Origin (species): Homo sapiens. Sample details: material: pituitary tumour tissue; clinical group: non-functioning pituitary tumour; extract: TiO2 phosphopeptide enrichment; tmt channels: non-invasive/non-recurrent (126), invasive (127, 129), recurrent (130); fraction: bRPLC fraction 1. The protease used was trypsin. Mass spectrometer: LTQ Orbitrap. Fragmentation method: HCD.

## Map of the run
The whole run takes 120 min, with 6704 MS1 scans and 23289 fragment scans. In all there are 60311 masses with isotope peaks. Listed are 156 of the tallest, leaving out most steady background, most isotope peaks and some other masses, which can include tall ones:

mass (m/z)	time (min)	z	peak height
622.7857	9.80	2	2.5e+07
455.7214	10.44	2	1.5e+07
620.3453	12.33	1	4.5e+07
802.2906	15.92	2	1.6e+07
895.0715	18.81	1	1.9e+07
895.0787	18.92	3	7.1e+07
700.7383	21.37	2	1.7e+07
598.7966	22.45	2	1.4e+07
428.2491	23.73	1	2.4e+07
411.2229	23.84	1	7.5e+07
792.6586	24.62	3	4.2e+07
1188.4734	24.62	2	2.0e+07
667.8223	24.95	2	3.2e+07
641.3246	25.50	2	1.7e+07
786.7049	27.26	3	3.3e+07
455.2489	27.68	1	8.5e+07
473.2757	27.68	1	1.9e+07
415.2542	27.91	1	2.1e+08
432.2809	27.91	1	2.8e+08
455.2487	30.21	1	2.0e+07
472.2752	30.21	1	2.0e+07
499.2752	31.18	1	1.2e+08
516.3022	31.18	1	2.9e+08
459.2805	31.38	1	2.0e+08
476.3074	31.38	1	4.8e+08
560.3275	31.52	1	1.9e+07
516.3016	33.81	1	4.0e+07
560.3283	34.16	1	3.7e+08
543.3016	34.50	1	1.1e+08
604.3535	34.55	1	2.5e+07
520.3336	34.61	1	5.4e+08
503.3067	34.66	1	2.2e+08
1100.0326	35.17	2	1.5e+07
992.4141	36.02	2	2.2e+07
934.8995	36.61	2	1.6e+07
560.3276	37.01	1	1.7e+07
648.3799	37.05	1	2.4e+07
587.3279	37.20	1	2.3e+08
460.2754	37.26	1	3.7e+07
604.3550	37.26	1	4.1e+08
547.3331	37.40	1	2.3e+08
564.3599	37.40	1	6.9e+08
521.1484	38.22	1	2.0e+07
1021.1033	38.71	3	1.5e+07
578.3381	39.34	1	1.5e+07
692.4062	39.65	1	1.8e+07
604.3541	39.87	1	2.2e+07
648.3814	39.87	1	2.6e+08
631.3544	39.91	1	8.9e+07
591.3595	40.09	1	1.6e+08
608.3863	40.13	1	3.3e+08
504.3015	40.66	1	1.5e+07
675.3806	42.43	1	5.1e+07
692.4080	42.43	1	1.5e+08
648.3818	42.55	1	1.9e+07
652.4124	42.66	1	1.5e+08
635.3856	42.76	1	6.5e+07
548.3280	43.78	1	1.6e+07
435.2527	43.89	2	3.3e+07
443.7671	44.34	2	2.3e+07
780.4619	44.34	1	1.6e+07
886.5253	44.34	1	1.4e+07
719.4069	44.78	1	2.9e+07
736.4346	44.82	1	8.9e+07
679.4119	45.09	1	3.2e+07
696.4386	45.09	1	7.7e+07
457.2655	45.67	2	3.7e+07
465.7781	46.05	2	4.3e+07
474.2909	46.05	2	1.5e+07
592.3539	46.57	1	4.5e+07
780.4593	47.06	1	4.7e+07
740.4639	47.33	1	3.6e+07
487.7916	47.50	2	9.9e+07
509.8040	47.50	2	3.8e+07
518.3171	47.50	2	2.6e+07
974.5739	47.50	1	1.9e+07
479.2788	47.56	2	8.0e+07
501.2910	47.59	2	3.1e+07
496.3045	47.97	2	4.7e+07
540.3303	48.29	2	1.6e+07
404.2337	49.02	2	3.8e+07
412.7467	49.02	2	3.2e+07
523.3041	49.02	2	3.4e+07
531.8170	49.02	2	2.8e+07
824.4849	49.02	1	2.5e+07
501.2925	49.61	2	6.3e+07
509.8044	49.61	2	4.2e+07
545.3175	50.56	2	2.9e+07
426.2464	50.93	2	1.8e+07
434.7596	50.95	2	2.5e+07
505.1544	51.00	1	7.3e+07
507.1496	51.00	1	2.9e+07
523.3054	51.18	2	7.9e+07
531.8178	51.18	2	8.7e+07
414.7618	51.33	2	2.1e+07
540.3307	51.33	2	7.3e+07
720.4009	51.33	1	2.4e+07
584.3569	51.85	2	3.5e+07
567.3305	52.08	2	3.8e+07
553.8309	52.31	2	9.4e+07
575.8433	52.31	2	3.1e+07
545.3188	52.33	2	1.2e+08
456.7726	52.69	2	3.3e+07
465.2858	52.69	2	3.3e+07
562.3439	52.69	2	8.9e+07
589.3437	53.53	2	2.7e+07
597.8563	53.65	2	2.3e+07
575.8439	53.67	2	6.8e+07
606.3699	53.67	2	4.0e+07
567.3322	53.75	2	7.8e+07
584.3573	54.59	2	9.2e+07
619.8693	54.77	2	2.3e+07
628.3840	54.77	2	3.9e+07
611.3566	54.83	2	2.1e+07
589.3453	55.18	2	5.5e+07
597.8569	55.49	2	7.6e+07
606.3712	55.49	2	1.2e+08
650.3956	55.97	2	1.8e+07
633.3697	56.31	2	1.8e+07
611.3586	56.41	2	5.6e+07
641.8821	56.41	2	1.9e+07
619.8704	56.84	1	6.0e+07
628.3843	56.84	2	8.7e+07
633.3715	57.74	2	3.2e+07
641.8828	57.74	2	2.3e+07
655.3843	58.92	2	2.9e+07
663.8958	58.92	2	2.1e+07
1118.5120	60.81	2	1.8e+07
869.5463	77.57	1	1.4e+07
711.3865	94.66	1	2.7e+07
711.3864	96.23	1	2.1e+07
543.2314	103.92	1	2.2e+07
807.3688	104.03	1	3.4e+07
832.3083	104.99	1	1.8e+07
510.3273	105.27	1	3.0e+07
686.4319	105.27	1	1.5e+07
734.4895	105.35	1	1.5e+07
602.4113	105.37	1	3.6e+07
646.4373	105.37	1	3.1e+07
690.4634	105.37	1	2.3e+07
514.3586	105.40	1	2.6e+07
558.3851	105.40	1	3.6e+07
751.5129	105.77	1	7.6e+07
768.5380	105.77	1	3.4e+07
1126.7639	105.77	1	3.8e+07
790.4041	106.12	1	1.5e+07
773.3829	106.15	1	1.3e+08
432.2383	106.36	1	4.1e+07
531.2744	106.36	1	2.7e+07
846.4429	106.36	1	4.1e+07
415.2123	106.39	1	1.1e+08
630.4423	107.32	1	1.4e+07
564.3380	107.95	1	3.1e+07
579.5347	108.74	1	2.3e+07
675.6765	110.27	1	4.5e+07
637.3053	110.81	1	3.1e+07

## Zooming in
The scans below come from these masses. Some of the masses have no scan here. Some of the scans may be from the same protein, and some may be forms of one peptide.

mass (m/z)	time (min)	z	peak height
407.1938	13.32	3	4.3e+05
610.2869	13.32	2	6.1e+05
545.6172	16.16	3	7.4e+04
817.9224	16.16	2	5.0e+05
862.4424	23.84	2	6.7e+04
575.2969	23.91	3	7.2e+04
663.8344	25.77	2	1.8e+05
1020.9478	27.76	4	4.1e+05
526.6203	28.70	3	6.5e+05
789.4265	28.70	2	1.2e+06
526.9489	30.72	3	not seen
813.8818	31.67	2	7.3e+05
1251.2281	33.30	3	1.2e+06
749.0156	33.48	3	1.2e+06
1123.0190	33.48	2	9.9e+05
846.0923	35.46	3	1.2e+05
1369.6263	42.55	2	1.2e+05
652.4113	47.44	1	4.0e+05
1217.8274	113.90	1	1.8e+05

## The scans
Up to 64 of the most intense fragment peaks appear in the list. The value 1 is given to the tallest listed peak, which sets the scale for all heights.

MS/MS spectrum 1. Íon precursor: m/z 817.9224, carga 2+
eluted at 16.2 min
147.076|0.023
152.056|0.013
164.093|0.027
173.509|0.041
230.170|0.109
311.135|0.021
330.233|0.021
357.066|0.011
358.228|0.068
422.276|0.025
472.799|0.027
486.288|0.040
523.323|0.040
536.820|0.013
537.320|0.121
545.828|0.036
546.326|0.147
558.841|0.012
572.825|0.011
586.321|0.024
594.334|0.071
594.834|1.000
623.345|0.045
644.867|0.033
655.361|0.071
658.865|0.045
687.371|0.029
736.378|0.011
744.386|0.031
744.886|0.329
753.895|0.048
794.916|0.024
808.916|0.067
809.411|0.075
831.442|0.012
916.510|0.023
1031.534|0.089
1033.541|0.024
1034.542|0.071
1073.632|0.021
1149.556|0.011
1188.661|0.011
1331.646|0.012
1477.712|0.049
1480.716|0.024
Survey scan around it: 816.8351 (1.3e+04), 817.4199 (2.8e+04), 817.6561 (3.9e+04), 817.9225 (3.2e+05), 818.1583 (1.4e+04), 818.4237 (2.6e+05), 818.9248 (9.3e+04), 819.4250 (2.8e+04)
Interpretation: [+229.1629]-QQK[+229.1629]TEN[+0.9840]GAGDQ
Chance of being right: 99%
What each peak is: 594.834 b6++, 744.886 b10++, 537.320 b5++, 230.170 tag ion, 809.411 parent-NH3++, 358.228 b1+, 808.916 parent-H2O++, 623.345 b7++, 658.865 b8++, 486.288 b2+, 687.371 b9++, 586.321 b6-NH3++, 147.076 y1+, 330.233 a1+, 1073.632 b5+, 736.378 b10-NH3++, 1188.661 b6+, 1149.556 y9+

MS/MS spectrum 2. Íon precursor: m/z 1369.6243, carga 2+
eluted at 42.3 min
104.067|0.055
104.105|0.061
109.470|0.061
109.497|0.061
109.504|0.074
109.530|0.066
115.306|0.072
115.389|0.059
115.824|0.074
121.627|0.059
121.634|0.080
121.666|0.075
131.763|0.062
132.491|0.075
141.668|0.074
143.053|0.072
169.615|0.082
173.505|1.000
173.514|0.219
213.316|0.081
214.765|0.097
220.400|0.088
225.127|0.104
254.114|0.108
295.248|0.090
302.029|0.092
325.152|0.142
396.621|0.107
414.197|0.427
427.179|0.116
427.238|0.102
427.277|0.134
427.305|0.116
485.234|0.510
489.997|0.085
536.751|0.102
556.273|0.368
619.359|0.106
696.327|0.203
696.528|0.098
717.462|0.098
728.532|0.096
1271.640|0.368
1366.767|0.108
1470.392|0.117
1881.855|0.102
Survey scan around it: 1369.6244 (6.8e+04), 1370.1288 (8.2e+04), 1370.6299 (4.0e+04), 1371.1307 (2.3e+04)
Interpretation: [+42.0106]-AASAAAASAAAASAASGS[+79.9663]PGPGEGSAGGEK[+229.1629]
Chance of being right: 35%
Alternative assignments: [+42.0106]-AASAAAASAAAASAAS[+79.9663]GSPGPGEGSAGGEK[+229.1629] 10%; [+42.0106]-AASAAAASAAAAS[+79.9663]AASGSPGPGEGSAGGEK[+229.1629] 5%
What each peak is for the first candidate: 485.234 b6+, 414.197 b5+, 1271.640 y12+, 556.273 b7+, 696.327 b9-H2O+, 325.152 b4-H2O+, 254.114 b3-H2O+, 619.359 y4+

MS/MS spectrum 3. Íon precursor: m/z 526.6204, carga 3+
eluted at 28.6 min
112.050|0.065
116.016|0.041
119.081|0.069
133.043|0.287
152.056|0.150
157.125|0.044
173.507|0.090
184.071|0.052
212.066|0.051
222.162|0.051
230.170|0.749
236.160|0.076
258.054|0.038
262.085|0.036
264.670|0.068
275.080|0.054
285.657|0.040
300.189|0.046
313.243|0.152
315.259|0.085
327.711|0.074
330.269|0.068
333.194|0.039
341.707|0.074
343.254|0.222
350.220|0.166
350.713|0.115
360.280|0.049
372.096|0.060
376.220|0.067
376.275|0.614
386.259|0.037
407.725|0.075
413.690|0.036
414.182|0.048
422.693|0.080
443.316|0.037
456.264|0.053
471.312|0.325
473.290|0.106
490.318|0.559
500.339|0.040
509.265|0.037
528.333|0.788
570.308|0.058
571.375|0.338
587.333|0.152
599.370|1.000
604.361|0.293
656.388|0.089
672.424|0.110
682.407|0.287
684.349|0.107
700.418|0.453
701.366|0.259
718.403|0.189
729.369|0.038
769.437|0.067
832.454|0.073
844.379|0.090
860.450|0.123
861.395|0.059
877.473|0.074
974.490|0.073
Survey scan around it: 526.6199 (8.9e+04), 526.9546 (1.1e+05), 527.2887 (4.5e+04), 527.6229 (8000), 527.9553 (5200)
Interpretation: [+229.1629]-LQGATC[+57.0215]NNNK[+229.1629]
Chance of being right: 99%
What each peak is: 599.370 b4+, 528.333 b3+, 230.170 tag ion, 376.275 y1+, 490.318 y2+, 700.418 b5+, 571.375 a4+, 471.312 b2+, 604.361 y3+, 682.407 b5-H2O+, 133.043 imm C(cam), 343.254 b1+, 718.403 y4+, 587.333 y3-NH3+, 860.450 b6+, 672.424 a5+, 473.290 y2-NH3+, 315.259 a1+, 974.490 b7+, 832.454 a6+, 275.080 int. C[+57.0215]N, 500.339 a3+, 443.316 a2+, 262.085 int. TC[+57.0215]

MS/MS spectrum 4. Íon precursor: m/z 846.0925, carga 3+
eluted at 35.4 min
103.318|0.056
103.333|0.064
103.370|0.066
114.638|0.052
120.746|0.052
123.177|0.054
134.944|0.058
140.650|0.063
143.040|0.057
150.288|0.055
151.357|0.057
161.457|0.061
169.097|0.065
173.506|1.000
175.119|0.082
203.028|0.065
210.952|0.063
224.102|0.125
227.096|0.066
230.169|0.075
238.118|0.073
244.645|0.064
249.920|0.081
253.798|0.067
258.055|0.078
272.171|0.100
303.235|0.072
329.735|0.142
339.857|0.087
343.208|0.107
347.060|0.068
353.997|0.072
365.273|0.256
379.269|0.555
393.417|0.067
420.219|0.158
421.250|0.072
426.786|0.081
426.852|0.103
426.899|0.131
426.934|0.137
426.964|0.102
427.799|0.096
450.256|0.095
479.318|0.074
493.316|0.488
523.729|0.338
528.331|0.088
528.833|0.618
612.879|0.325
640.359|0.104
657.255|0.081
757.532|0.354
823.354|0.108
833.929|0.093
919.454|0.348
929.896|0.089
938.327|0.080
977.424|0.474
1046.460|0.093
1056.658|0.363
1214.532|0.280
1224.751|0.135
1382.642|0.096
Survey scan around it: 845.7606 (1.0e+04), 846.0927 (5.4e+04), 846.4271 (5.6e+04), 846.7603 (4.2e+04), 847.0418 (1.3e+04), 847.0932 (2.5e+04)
Interpretation: [+229.1629]-K[+229.1629]AVPMAPAPAS[+79.9663]PGSSNDSSAR
Chance of being right: 99%
What each peak is: 528.833 b6++, 379.269 b3++, 493.316 b5++, 977.424 y10+, 1056.658 b6+, 757.532 b3+, 523.729 y11-H3PO4++, 612.879 b8++, 1214.532 y13-H3PO4+, 420.219 y4+, 329.735 b2++, 1224.751 b8+, 823.354 y8+, 427.799 b4++, 175.119 y1+, 230.169 tag ion, 169.097 int. AP

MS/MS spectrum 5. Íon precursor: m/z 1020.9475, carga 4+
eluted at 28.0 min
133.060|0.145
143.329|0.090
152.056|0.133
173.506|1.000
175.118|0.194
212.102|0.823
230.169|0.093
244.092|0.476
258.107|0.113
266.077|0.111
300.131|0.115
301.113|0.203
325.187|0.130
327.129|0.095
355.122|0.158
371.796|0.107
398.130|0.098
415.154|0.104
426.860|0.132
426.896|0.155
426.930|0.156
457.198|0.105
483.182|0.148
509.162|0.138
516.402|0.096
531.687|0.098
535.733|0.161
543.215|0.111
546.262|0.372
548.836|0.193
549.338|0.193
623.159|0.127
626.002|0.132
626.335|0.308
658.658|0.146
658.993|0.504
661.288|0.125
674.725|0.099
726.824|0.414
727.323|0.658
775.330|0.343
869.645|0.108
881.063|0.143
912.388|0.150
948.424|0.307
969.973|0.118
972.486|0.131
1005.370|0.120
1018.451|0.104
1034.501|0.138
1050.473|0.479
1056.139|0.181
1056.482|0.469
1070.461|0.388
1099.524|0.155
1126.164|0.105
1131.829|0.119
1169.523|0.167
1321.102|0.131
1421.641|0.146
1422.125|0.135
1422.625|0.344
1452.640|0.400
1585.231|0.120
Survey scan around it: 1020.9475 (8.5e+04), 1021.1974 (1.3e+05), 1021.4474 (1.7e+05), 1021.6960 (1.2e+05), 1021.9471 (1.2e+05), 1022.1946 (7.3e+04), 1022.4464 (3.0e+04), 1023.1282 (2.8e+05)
Interpretation: DQGNQEQDPNISNGEEEEEK[+229.1629]EPGEVGTHNDNQER
Chance of being right: 99%
What each peak is: 727.323 y13++ iso1, 244.092 b2+, 1056.482 y26+++ iso1, 726.824 y13++, 1452.640 y13+, 1070.461 y9+, 546.262 y4+, 775.330 y6+, 301.113 b3+, 175.118 y1+, 1056.139 y26+++, 1169.523 y10+, 535.733 y9++, 912.388 y7+, 881.063 y21+++, 1034.501 y16++, 1321.102 y21++, 325.187 int. PNI, 661.288 y5+, 969.973 y15++, 300.131 int. QGN, 543.215 b5+, 415.154 b4+, 398.130 b4-NH3+, 327.129 int. DPN, 230.169 tag ion

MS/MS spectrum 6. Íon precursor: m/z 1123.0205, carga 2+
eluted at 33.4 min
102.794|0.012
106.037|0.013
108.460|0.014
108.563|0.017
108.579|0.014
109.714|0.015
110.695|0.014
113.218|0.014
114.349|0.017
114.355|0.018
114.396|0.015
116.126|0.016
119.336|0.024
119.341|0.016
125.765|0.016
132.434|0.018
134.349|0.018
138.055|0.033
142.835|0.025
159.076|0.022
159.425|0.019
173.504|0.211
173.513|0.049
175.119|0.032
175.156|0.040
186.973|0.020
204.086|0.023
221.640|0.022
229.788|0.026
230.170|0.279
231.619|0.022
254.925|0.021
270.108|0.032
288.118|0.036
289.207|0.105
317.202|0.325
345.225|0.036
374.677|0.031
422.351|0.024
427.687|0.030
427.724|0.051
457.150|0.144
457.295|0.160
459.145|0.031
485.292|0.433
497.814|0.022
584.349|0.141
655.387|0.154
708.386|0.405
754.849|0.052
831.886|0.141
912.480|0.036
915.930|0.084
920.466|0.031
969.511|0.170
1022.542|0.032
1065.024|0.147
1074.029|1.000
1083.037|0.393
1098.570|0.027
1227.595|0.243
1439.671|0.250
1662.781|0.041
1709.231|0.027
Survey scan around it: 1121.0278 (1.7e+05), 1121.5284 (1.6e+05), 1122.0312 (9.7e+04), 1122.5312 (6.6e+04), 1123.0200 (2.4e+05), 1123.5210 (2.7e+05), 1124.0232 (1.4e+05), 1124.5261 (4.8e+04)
Interpretation: [+229.1629]-SPAPGS[+79.9663]PDEEGGAEAPAAGIR
Chance of being right: 99%
What each peak is: 1074.029 parent-H3PO4++, 485.292 b3+, 708.386 b6-H3PO4+, 317.202 b1+, 230.170 tag ion, 1439.671 y15+, 1227.595 y13+, 969.511 y11+, 457.295 a3+, 655.387 y7+, 584.349 y6+, 831.886 y18-H3PO4++, 289.207 a1+, 915.930 y20-H3PO4++, 754.849 y16-H3PO4++, 1662.781 y18-H3PO4+, 345.225 y3+, 912.480 y10+, 175.119 y1+, 920.466 b8-H3PO4+

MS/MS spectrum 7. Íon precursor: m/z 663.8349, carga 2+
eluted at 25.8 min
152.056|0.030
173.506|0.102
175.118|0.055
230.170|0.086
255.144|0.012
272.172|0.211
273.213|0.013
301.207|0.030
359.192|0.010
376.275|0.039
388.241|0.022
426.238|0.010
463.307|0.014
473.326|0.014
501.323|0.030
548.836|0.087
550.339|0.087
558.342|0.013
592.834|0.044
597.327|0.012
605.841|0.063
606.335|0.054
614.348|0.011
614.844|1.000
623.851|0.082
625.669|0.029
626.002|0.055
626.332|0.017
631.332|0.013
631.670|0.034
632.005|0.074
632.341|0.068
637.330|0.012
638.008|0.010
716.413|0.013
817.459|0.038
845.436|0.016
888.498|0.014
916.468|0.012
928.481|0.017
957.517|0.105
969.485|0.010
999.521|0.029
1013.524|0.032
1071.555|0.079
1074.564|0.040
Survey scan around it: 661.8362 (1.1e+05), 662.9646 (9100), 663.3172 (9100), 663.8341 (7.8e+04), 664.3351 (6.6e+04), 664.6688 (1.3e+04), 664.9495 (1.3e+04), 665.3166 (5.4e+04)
Interpretation: [+229.1629]-ASLGTGTAS[+79.9663]PR
Chance of being right: 99%
What each peak is: 614.844 parent-H3PO4++, 272.172 y2+, 957.517 b9-H3PO4+, 230.170 tag ion, 175.118 y1+, 817.459 b7+, 301.207 b1+, 501.323 b3+, 388.241 b2+, 928.481 y10-H3PO4+, 888.498 b8+, 473.326 a3+, 716.413 b6+, 558.342 b4+, 273.213 a1+, 255.144 y2-NH3+, 359.192 int. SLGT

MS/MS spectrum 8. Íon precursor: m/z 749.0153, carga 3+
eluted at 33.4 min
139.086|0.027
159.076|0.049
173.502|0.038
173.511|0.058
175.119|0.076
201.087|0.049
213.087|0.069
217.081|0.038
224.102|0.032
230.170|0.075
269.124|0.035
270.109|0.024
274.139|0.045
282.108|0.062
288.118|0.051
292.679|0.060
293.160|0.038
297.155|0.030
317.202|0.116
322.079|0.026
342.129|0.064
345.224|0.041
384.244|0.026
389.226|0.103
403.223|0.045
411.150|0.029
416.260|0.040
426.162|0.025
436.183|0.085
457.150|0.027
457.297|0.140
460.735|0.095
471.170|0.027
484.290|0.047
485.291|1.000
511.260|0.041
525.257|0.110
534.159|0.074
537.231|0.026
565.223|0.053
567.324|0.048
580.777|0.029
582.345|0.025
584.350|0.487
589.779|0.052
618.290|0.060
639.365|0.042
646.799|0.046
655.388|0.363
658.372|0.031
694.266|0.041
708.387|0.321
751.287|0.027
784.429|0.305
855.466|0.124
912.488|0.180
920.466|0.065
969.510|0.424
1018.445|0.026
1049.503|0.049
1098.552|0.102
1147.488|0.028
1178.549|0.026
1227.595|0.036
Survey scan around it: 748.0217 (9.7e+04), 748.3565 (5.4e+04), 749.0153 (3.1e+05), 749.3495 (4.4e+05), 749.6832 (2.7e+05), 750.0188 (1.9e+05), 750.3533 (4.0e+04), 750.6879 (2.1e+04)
The same neutral mass as scan 6, in a different charge state and at about the same time. The peaks in common include that scan's b3+, y1+, y3+, y6+, y7+, y10+, y11+ and y13+.
Interpretation: [+229.1629]-SPAPGS[+79.9663]PDEEGGAEAPAAGIR
Chance of being right: 99%
What each peak is: 485.291 b3+, 584.350 y6+, 969.510 y11+, 655.388 y7+, 708.387 b6-H3PO4+, 784.429 y8+, 912.488 y10+, 457.297 a3+, 855.466 y9+, 317.202 b1+, 1098.552 y12+, 175.119 y1+, 230.170 tag ion, 534.159 int. PGS[+79.9663]PD, 213.087 int. PD, 920.466 b8-H3PO4+, 342.129 int. PDE, 292.679 y6++, 201.087 int. AE, 1049.503 b9-H3PO4+, 567.324 y6-NH3+, 639.365 b5+, 345.224 y3+, 416.260 y4+, 1227.595 y13+, 297.155 int. PAAG, 1147.488 b9+, 471.170 int. PDEE, 322.079 int. PGS[+79.9663], 1018.445 b8+, 1178.549 b10-H3PO4+, 582.345 b4+

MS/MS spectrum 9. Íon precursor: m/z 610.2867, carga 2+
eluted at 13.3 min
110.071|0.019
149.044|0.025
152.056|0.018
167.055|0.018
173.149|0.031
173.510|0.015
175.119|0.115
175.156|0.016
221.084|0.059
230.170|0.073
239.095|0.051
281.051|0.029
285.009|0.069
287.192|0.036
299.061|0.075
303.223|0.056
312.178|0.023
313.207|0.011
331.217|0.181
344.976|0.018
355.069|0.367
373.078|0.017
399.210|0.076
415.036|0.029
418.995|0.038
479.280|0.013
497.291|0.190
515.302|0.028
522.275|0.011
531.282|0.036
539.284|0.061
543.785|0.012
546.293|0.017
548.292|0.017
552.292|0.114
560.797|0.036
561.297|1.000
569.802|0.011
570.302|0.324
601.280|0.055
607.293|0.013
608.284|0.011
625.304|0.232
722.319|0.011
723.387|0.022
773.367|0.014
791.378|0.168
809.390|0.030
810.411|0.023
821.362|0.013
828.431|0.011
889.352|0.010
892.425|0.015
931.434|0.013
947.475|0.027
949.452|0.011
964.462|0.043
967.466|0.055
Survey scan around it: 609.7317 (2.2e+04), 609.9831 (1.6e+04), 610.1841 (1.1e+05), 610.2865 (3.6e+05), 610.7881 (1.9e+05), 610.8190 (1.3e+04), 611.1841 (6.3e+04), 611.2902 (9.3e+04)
Interpretation: [+229.1629]-TPS[+79.9663]PESHR
Chance of being right: 99%
What each peak is: 561.297 parent-H3PO4++, 625.304 y5+, 497.291 b3-H3PO4+, 331.217 b1+, 791.378 y7-H3PO4+, 175.119 y1+, 399.210 y3+, 230.170 tag ion, 303.223 a1+, 601.280 parent-H2O++, 947.475 b7-H3PO4+, 312.178 y2+, 810.411 b6-H3PO4+, 723.387 b5-H3PO4+, 110.071 imm H, 607.293 y5-H2O+, 821.362 b5+, 608.284 y5-NH3+, 889.352 y7+

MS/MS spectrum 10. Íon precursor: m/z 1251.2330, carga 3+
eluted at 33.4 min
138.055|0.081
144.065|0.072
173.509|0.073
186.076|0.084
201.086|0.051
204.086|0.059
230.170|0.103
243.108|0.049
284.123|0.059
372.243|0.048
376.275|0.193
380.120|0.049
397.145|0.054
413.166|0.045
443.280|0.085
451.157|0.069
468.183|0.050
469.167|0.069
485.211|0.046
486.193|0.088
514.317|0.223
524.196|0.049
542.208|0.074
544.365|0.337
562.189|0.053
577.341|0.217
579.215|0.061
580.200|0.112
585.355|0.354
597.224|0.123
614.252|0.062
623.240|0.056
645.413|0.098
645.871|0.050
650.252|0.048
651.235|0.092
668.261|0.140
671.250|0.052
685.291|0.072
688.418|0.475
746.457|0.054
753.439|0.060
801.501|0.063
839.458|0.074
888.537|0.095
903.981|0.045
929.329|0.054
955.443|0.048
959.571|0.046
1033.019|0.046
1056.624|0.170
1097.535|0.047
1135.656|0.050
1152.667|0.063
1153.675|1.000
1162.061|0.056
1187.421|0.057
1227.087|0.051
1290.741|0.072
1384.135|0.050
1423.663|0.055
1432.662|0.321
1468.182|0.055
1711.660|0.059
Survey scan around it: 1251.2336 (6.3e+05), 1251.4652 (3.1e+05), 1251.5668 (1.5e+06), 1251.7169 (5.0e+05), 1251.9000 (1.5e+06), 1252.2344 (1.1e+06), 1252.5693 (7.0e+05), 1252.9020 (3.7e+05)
Interpretation: [+229.1629]-GQRAC[+57.0215]AC[+57.0215]AHGMLAEDGASC[+57.0215]REYAGYLLYSER
Chance of being right: 25%
Alternative assignments: [+229.1629]-EVIFLGPAPAC[+57.0215]PEAWGS[+79.9663]PEPGPAESSADMDGSGR with an M+1 precursor 10%; [+229.1629]-EVIFLGPAPAC[+57.0215]PEAWGSPEPGPAES[+79.9663]SADMDGSGR with an M+1 precursor 10%; [+229.1629]-EVIFLGPAPAC[+57.0215]PEAWGSPEPGPAESS[+79.9663]ADMDGSGR with an M+1 precursor 5%
What each peak is for the first candidate: 230.170 tag ion

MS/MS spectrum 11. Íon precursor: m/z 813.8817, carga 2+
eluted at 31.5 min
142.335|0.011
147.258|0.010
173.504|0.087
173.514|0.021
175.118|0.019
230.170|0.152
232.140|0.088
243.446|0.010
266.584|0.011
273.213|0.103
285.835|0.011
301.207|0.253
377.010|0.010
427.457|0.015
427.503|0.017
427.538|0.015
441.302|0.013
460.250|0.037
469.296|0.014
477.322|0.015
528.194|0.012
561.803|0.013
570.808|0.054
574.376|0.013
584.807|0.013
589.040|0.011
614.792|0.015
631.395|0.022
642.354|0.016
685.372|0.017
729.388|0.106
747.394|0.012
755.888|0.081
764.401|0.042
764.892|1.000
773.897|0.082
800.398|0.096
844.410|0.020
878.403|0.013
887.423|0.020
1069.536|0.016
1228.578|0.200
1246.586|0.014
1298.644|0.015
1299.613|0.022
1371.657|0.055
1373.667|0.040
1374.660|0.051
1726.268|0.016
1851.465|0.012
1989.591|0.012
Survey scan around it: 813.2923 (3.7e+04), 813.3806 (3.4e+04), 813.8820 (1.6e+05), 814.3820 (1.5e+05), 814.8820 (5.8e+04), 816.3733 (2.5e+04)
Interpretation: [+229.1629]-APASEDSLS[+79.9663]VEGR
Chance of being right: 98%
What each peak is: 764.892 parent-H3PO4++, 301.207 b1+, 1228.578 y12-H3PO4+, 230.170 tag ion, 729.388 y7-H3PO4+, 273.213 a1+, 800.398 b6+, 232.140 y2+, 460.250 y4+, 887.423 b7+, 844.410 y8-H3PO4+, 175.118 y1+, 685.372 b5+, 1069.536 b9-H3PO4+, 642.354 y6-H3PO4+, 614.792 y12-H3PO4++, 469.296 b3+, 441.302 a3+

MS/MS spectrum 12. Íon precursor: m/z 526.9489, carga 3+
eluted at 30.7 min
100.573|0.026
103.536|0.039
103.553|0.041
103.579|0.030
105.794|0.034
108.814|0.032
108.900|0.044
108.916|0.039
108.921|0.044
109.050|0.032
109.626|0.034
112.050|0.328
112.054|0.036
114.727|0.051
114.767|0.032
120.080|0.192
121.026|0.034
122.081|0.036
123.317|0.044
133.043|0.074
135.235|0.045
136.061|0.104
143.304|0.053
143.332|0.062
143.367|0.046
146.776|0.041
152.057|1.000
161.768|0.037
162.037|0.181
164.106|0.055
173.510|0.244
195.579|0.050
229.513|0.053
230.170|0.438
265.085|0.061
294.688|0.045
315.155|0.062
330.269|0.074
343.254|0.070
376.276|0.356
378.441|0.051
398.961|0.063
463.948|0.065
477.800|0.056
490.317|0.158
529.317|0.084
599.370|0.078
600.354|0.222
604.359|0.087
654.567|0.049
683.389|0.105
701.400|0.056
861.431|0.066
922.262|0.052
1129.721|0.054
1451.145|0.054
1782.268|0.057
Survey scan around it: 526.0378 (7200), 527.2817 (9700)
Compared with scan 3, this peptide measures about 0.99 Da heavier. The peaks in common include that scan's b1+, y1+, y2+ and y3+. Shifted by that mass: scan 3's b3+ to 529.317, b4+ to 600.354, b5+ to 701.400, b6+ to 861.431.
Interpretation: [+229.1629]-LQ[+0.9840]GATC[+57.0215]NNNK[+229.1629]
Chance of being right: 98%
What each peak is: 230.170 tag ion, 376.276 y1+, 600.354 b4+, 490.317 y2+, 683.389 b5-H2O+, 604.359 y3+, 529.317 b3+, 133.043 imm C(cam), 343.254 b1+, 861.431 b6+, 701.400 b5+

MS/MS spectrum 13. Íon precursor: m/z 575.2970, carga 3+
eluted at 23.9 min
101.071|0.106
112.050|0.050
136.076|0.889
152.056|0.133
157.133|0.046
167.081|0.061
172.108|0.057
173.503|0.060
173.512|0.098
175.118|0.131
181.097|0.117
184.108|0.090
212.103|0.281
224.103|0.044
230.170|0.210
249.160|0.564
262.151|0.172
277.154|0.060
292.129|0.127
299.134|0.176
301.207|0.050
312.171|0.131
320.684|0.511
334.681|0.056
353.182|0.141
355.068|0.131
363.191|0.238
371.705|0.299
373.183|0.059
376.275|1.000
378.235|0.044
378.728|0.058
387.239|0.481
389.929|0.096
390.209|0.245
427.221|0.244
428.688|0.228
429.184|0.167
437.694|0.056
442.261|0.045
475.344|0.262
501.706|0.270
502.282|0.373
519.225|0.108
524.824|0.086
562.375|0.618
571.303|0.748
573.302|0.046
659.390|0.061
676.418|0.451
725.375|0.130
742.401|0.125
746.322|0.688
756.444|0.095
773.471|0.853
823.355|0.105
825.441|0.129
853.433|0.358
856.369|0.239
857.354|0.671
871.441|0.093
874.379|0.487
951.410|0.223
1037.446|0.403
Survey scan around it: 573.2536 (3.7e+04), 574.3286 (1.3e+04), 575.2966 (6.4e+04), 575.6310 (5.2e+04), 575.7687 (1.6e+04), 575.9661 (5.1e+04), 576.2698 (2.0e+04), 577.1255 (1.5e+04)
Interpretation: [+229.1629]-ASNS[+79.9663]PGQPNSVK[+229.1629]
Chance of being right: 99%
What each peak is: 376.275 y1+, 773.471 y5+, 571.303 b4-H3PO4+, 562.375 y3+, 387.239 y5++, 676.418 y4+, 502.282 b3+, 853.433 b7-H3PO4+, 475.344 y2+, 951.410 b7+, 230.170 tag ion, 299.134 int. PNS, 725.375 b6-H3PO4+, 101.071 imm Q, 823.355 b6+, 756.444 y5-NH3+, 659.390 y4-NH3+, 378.728 y5-NH3++, 301.207 b1+, 442.261 y6-H2O++, 378.235 y5-H2O++

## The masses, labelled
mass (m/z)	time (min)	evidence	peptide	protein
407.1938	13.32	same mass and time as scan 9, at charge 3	[+229.1629]-TPS[+79.9663]PESHR	MAP1S
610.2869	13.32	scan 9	[+229.1629]-TPS[+79.9663]PESHR	MAP1S
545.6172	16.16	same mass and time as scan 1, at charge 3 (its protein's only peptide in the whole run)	[+229.1629]-QQK[+229.1629]TEN[+0.9840]GAGDQ	SSB (rests on one peptide)
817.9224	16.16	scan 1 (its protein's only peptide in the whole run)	[+229.1629]-QQK[+229.1629]TEN[+0.9840]GAGDQ	SSB (rests on one peptide)
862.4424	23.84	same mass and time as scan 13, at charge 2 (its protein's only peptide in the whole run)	[+229.1629]-ASNS[+79.9663]PGQPNSVK[+229.1629]	RBM25 (rests on one peptide)
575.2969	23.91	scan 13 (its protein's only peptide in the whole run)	[+229.1629]-ASNS[+79.9663]PGQPNSVK[+229.1629]	RBM25 (rests on one peptide)
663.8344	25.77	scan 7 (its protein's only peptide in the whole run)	[+229.1629]-ASLGTGTAS[+79.9663]PR	BIN2 (rests on one peptide)
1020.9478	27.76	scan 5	DQGNQEQDPNISNGEEEEEK[+229.1629]EPGEVGTHNDNQER	SPARCL1
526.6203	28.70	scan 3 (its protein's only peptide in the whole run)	[+229.1629]-LQGATC[+57.0215]NNNK[+229.1629]	DYNC1H1 (rests on one peptide)
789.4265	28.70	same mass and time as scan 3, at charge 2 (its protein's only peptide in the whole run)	[+229.1629]-LQGATC[+57.0215]NNNK[+229.1629]	DYNC1H1 (rests on one peptide)
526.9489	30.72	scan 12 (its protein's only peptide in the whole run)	[+229.1629]-LQ[+0.9840]GATC[+57.0215]NNNK[+229.1629]	DYNC1H1 (rests on one peptide)
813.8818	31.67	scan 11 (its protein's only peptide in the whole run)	[+229.1629]-APASEDSLS[+79.9663]VEGR	GPRIN2 (rests on one peptide)
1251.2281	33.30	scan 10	[+229.1629]-GQRAC[+57.0215]AC[+57.0215]AHGMLAEDGASC[+57.0215]REYAGYLLYSER (only a guess)	-
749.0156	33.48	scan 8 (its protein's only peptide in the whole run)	[+229.1629]-SPAPGS[+79.9663]PDEEGGAEAPAAGIR	SYNM (rests on one peptide)
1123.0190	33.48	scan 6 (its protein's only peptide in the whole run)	[+229.1629]-SPAPGS[+79.9663]PDEEGGAEAPAAGIR	SYNM (rests on one peptide)
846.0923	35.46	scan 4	[+229.1629]-K[+229.1629]AVPMAPAPAS[+79.9663]PGSSNDSSAR	MAP1S
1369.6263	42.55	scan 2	[+42.0106]-AASAAAASAAAASAASGS[+79.9663]PGPGEGSAGGEK[+229.1629] (only a guess)	TRIM28, if the peptide is right
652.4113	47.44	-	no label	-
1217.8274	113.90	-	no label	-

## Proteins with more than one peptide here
- Scans 4 and 9: 2 peptides of Microtubule-associated protein 1S (MAP1S, Q66K74). These scans cover residues 638-645 and 749-769 of its 1059 residues.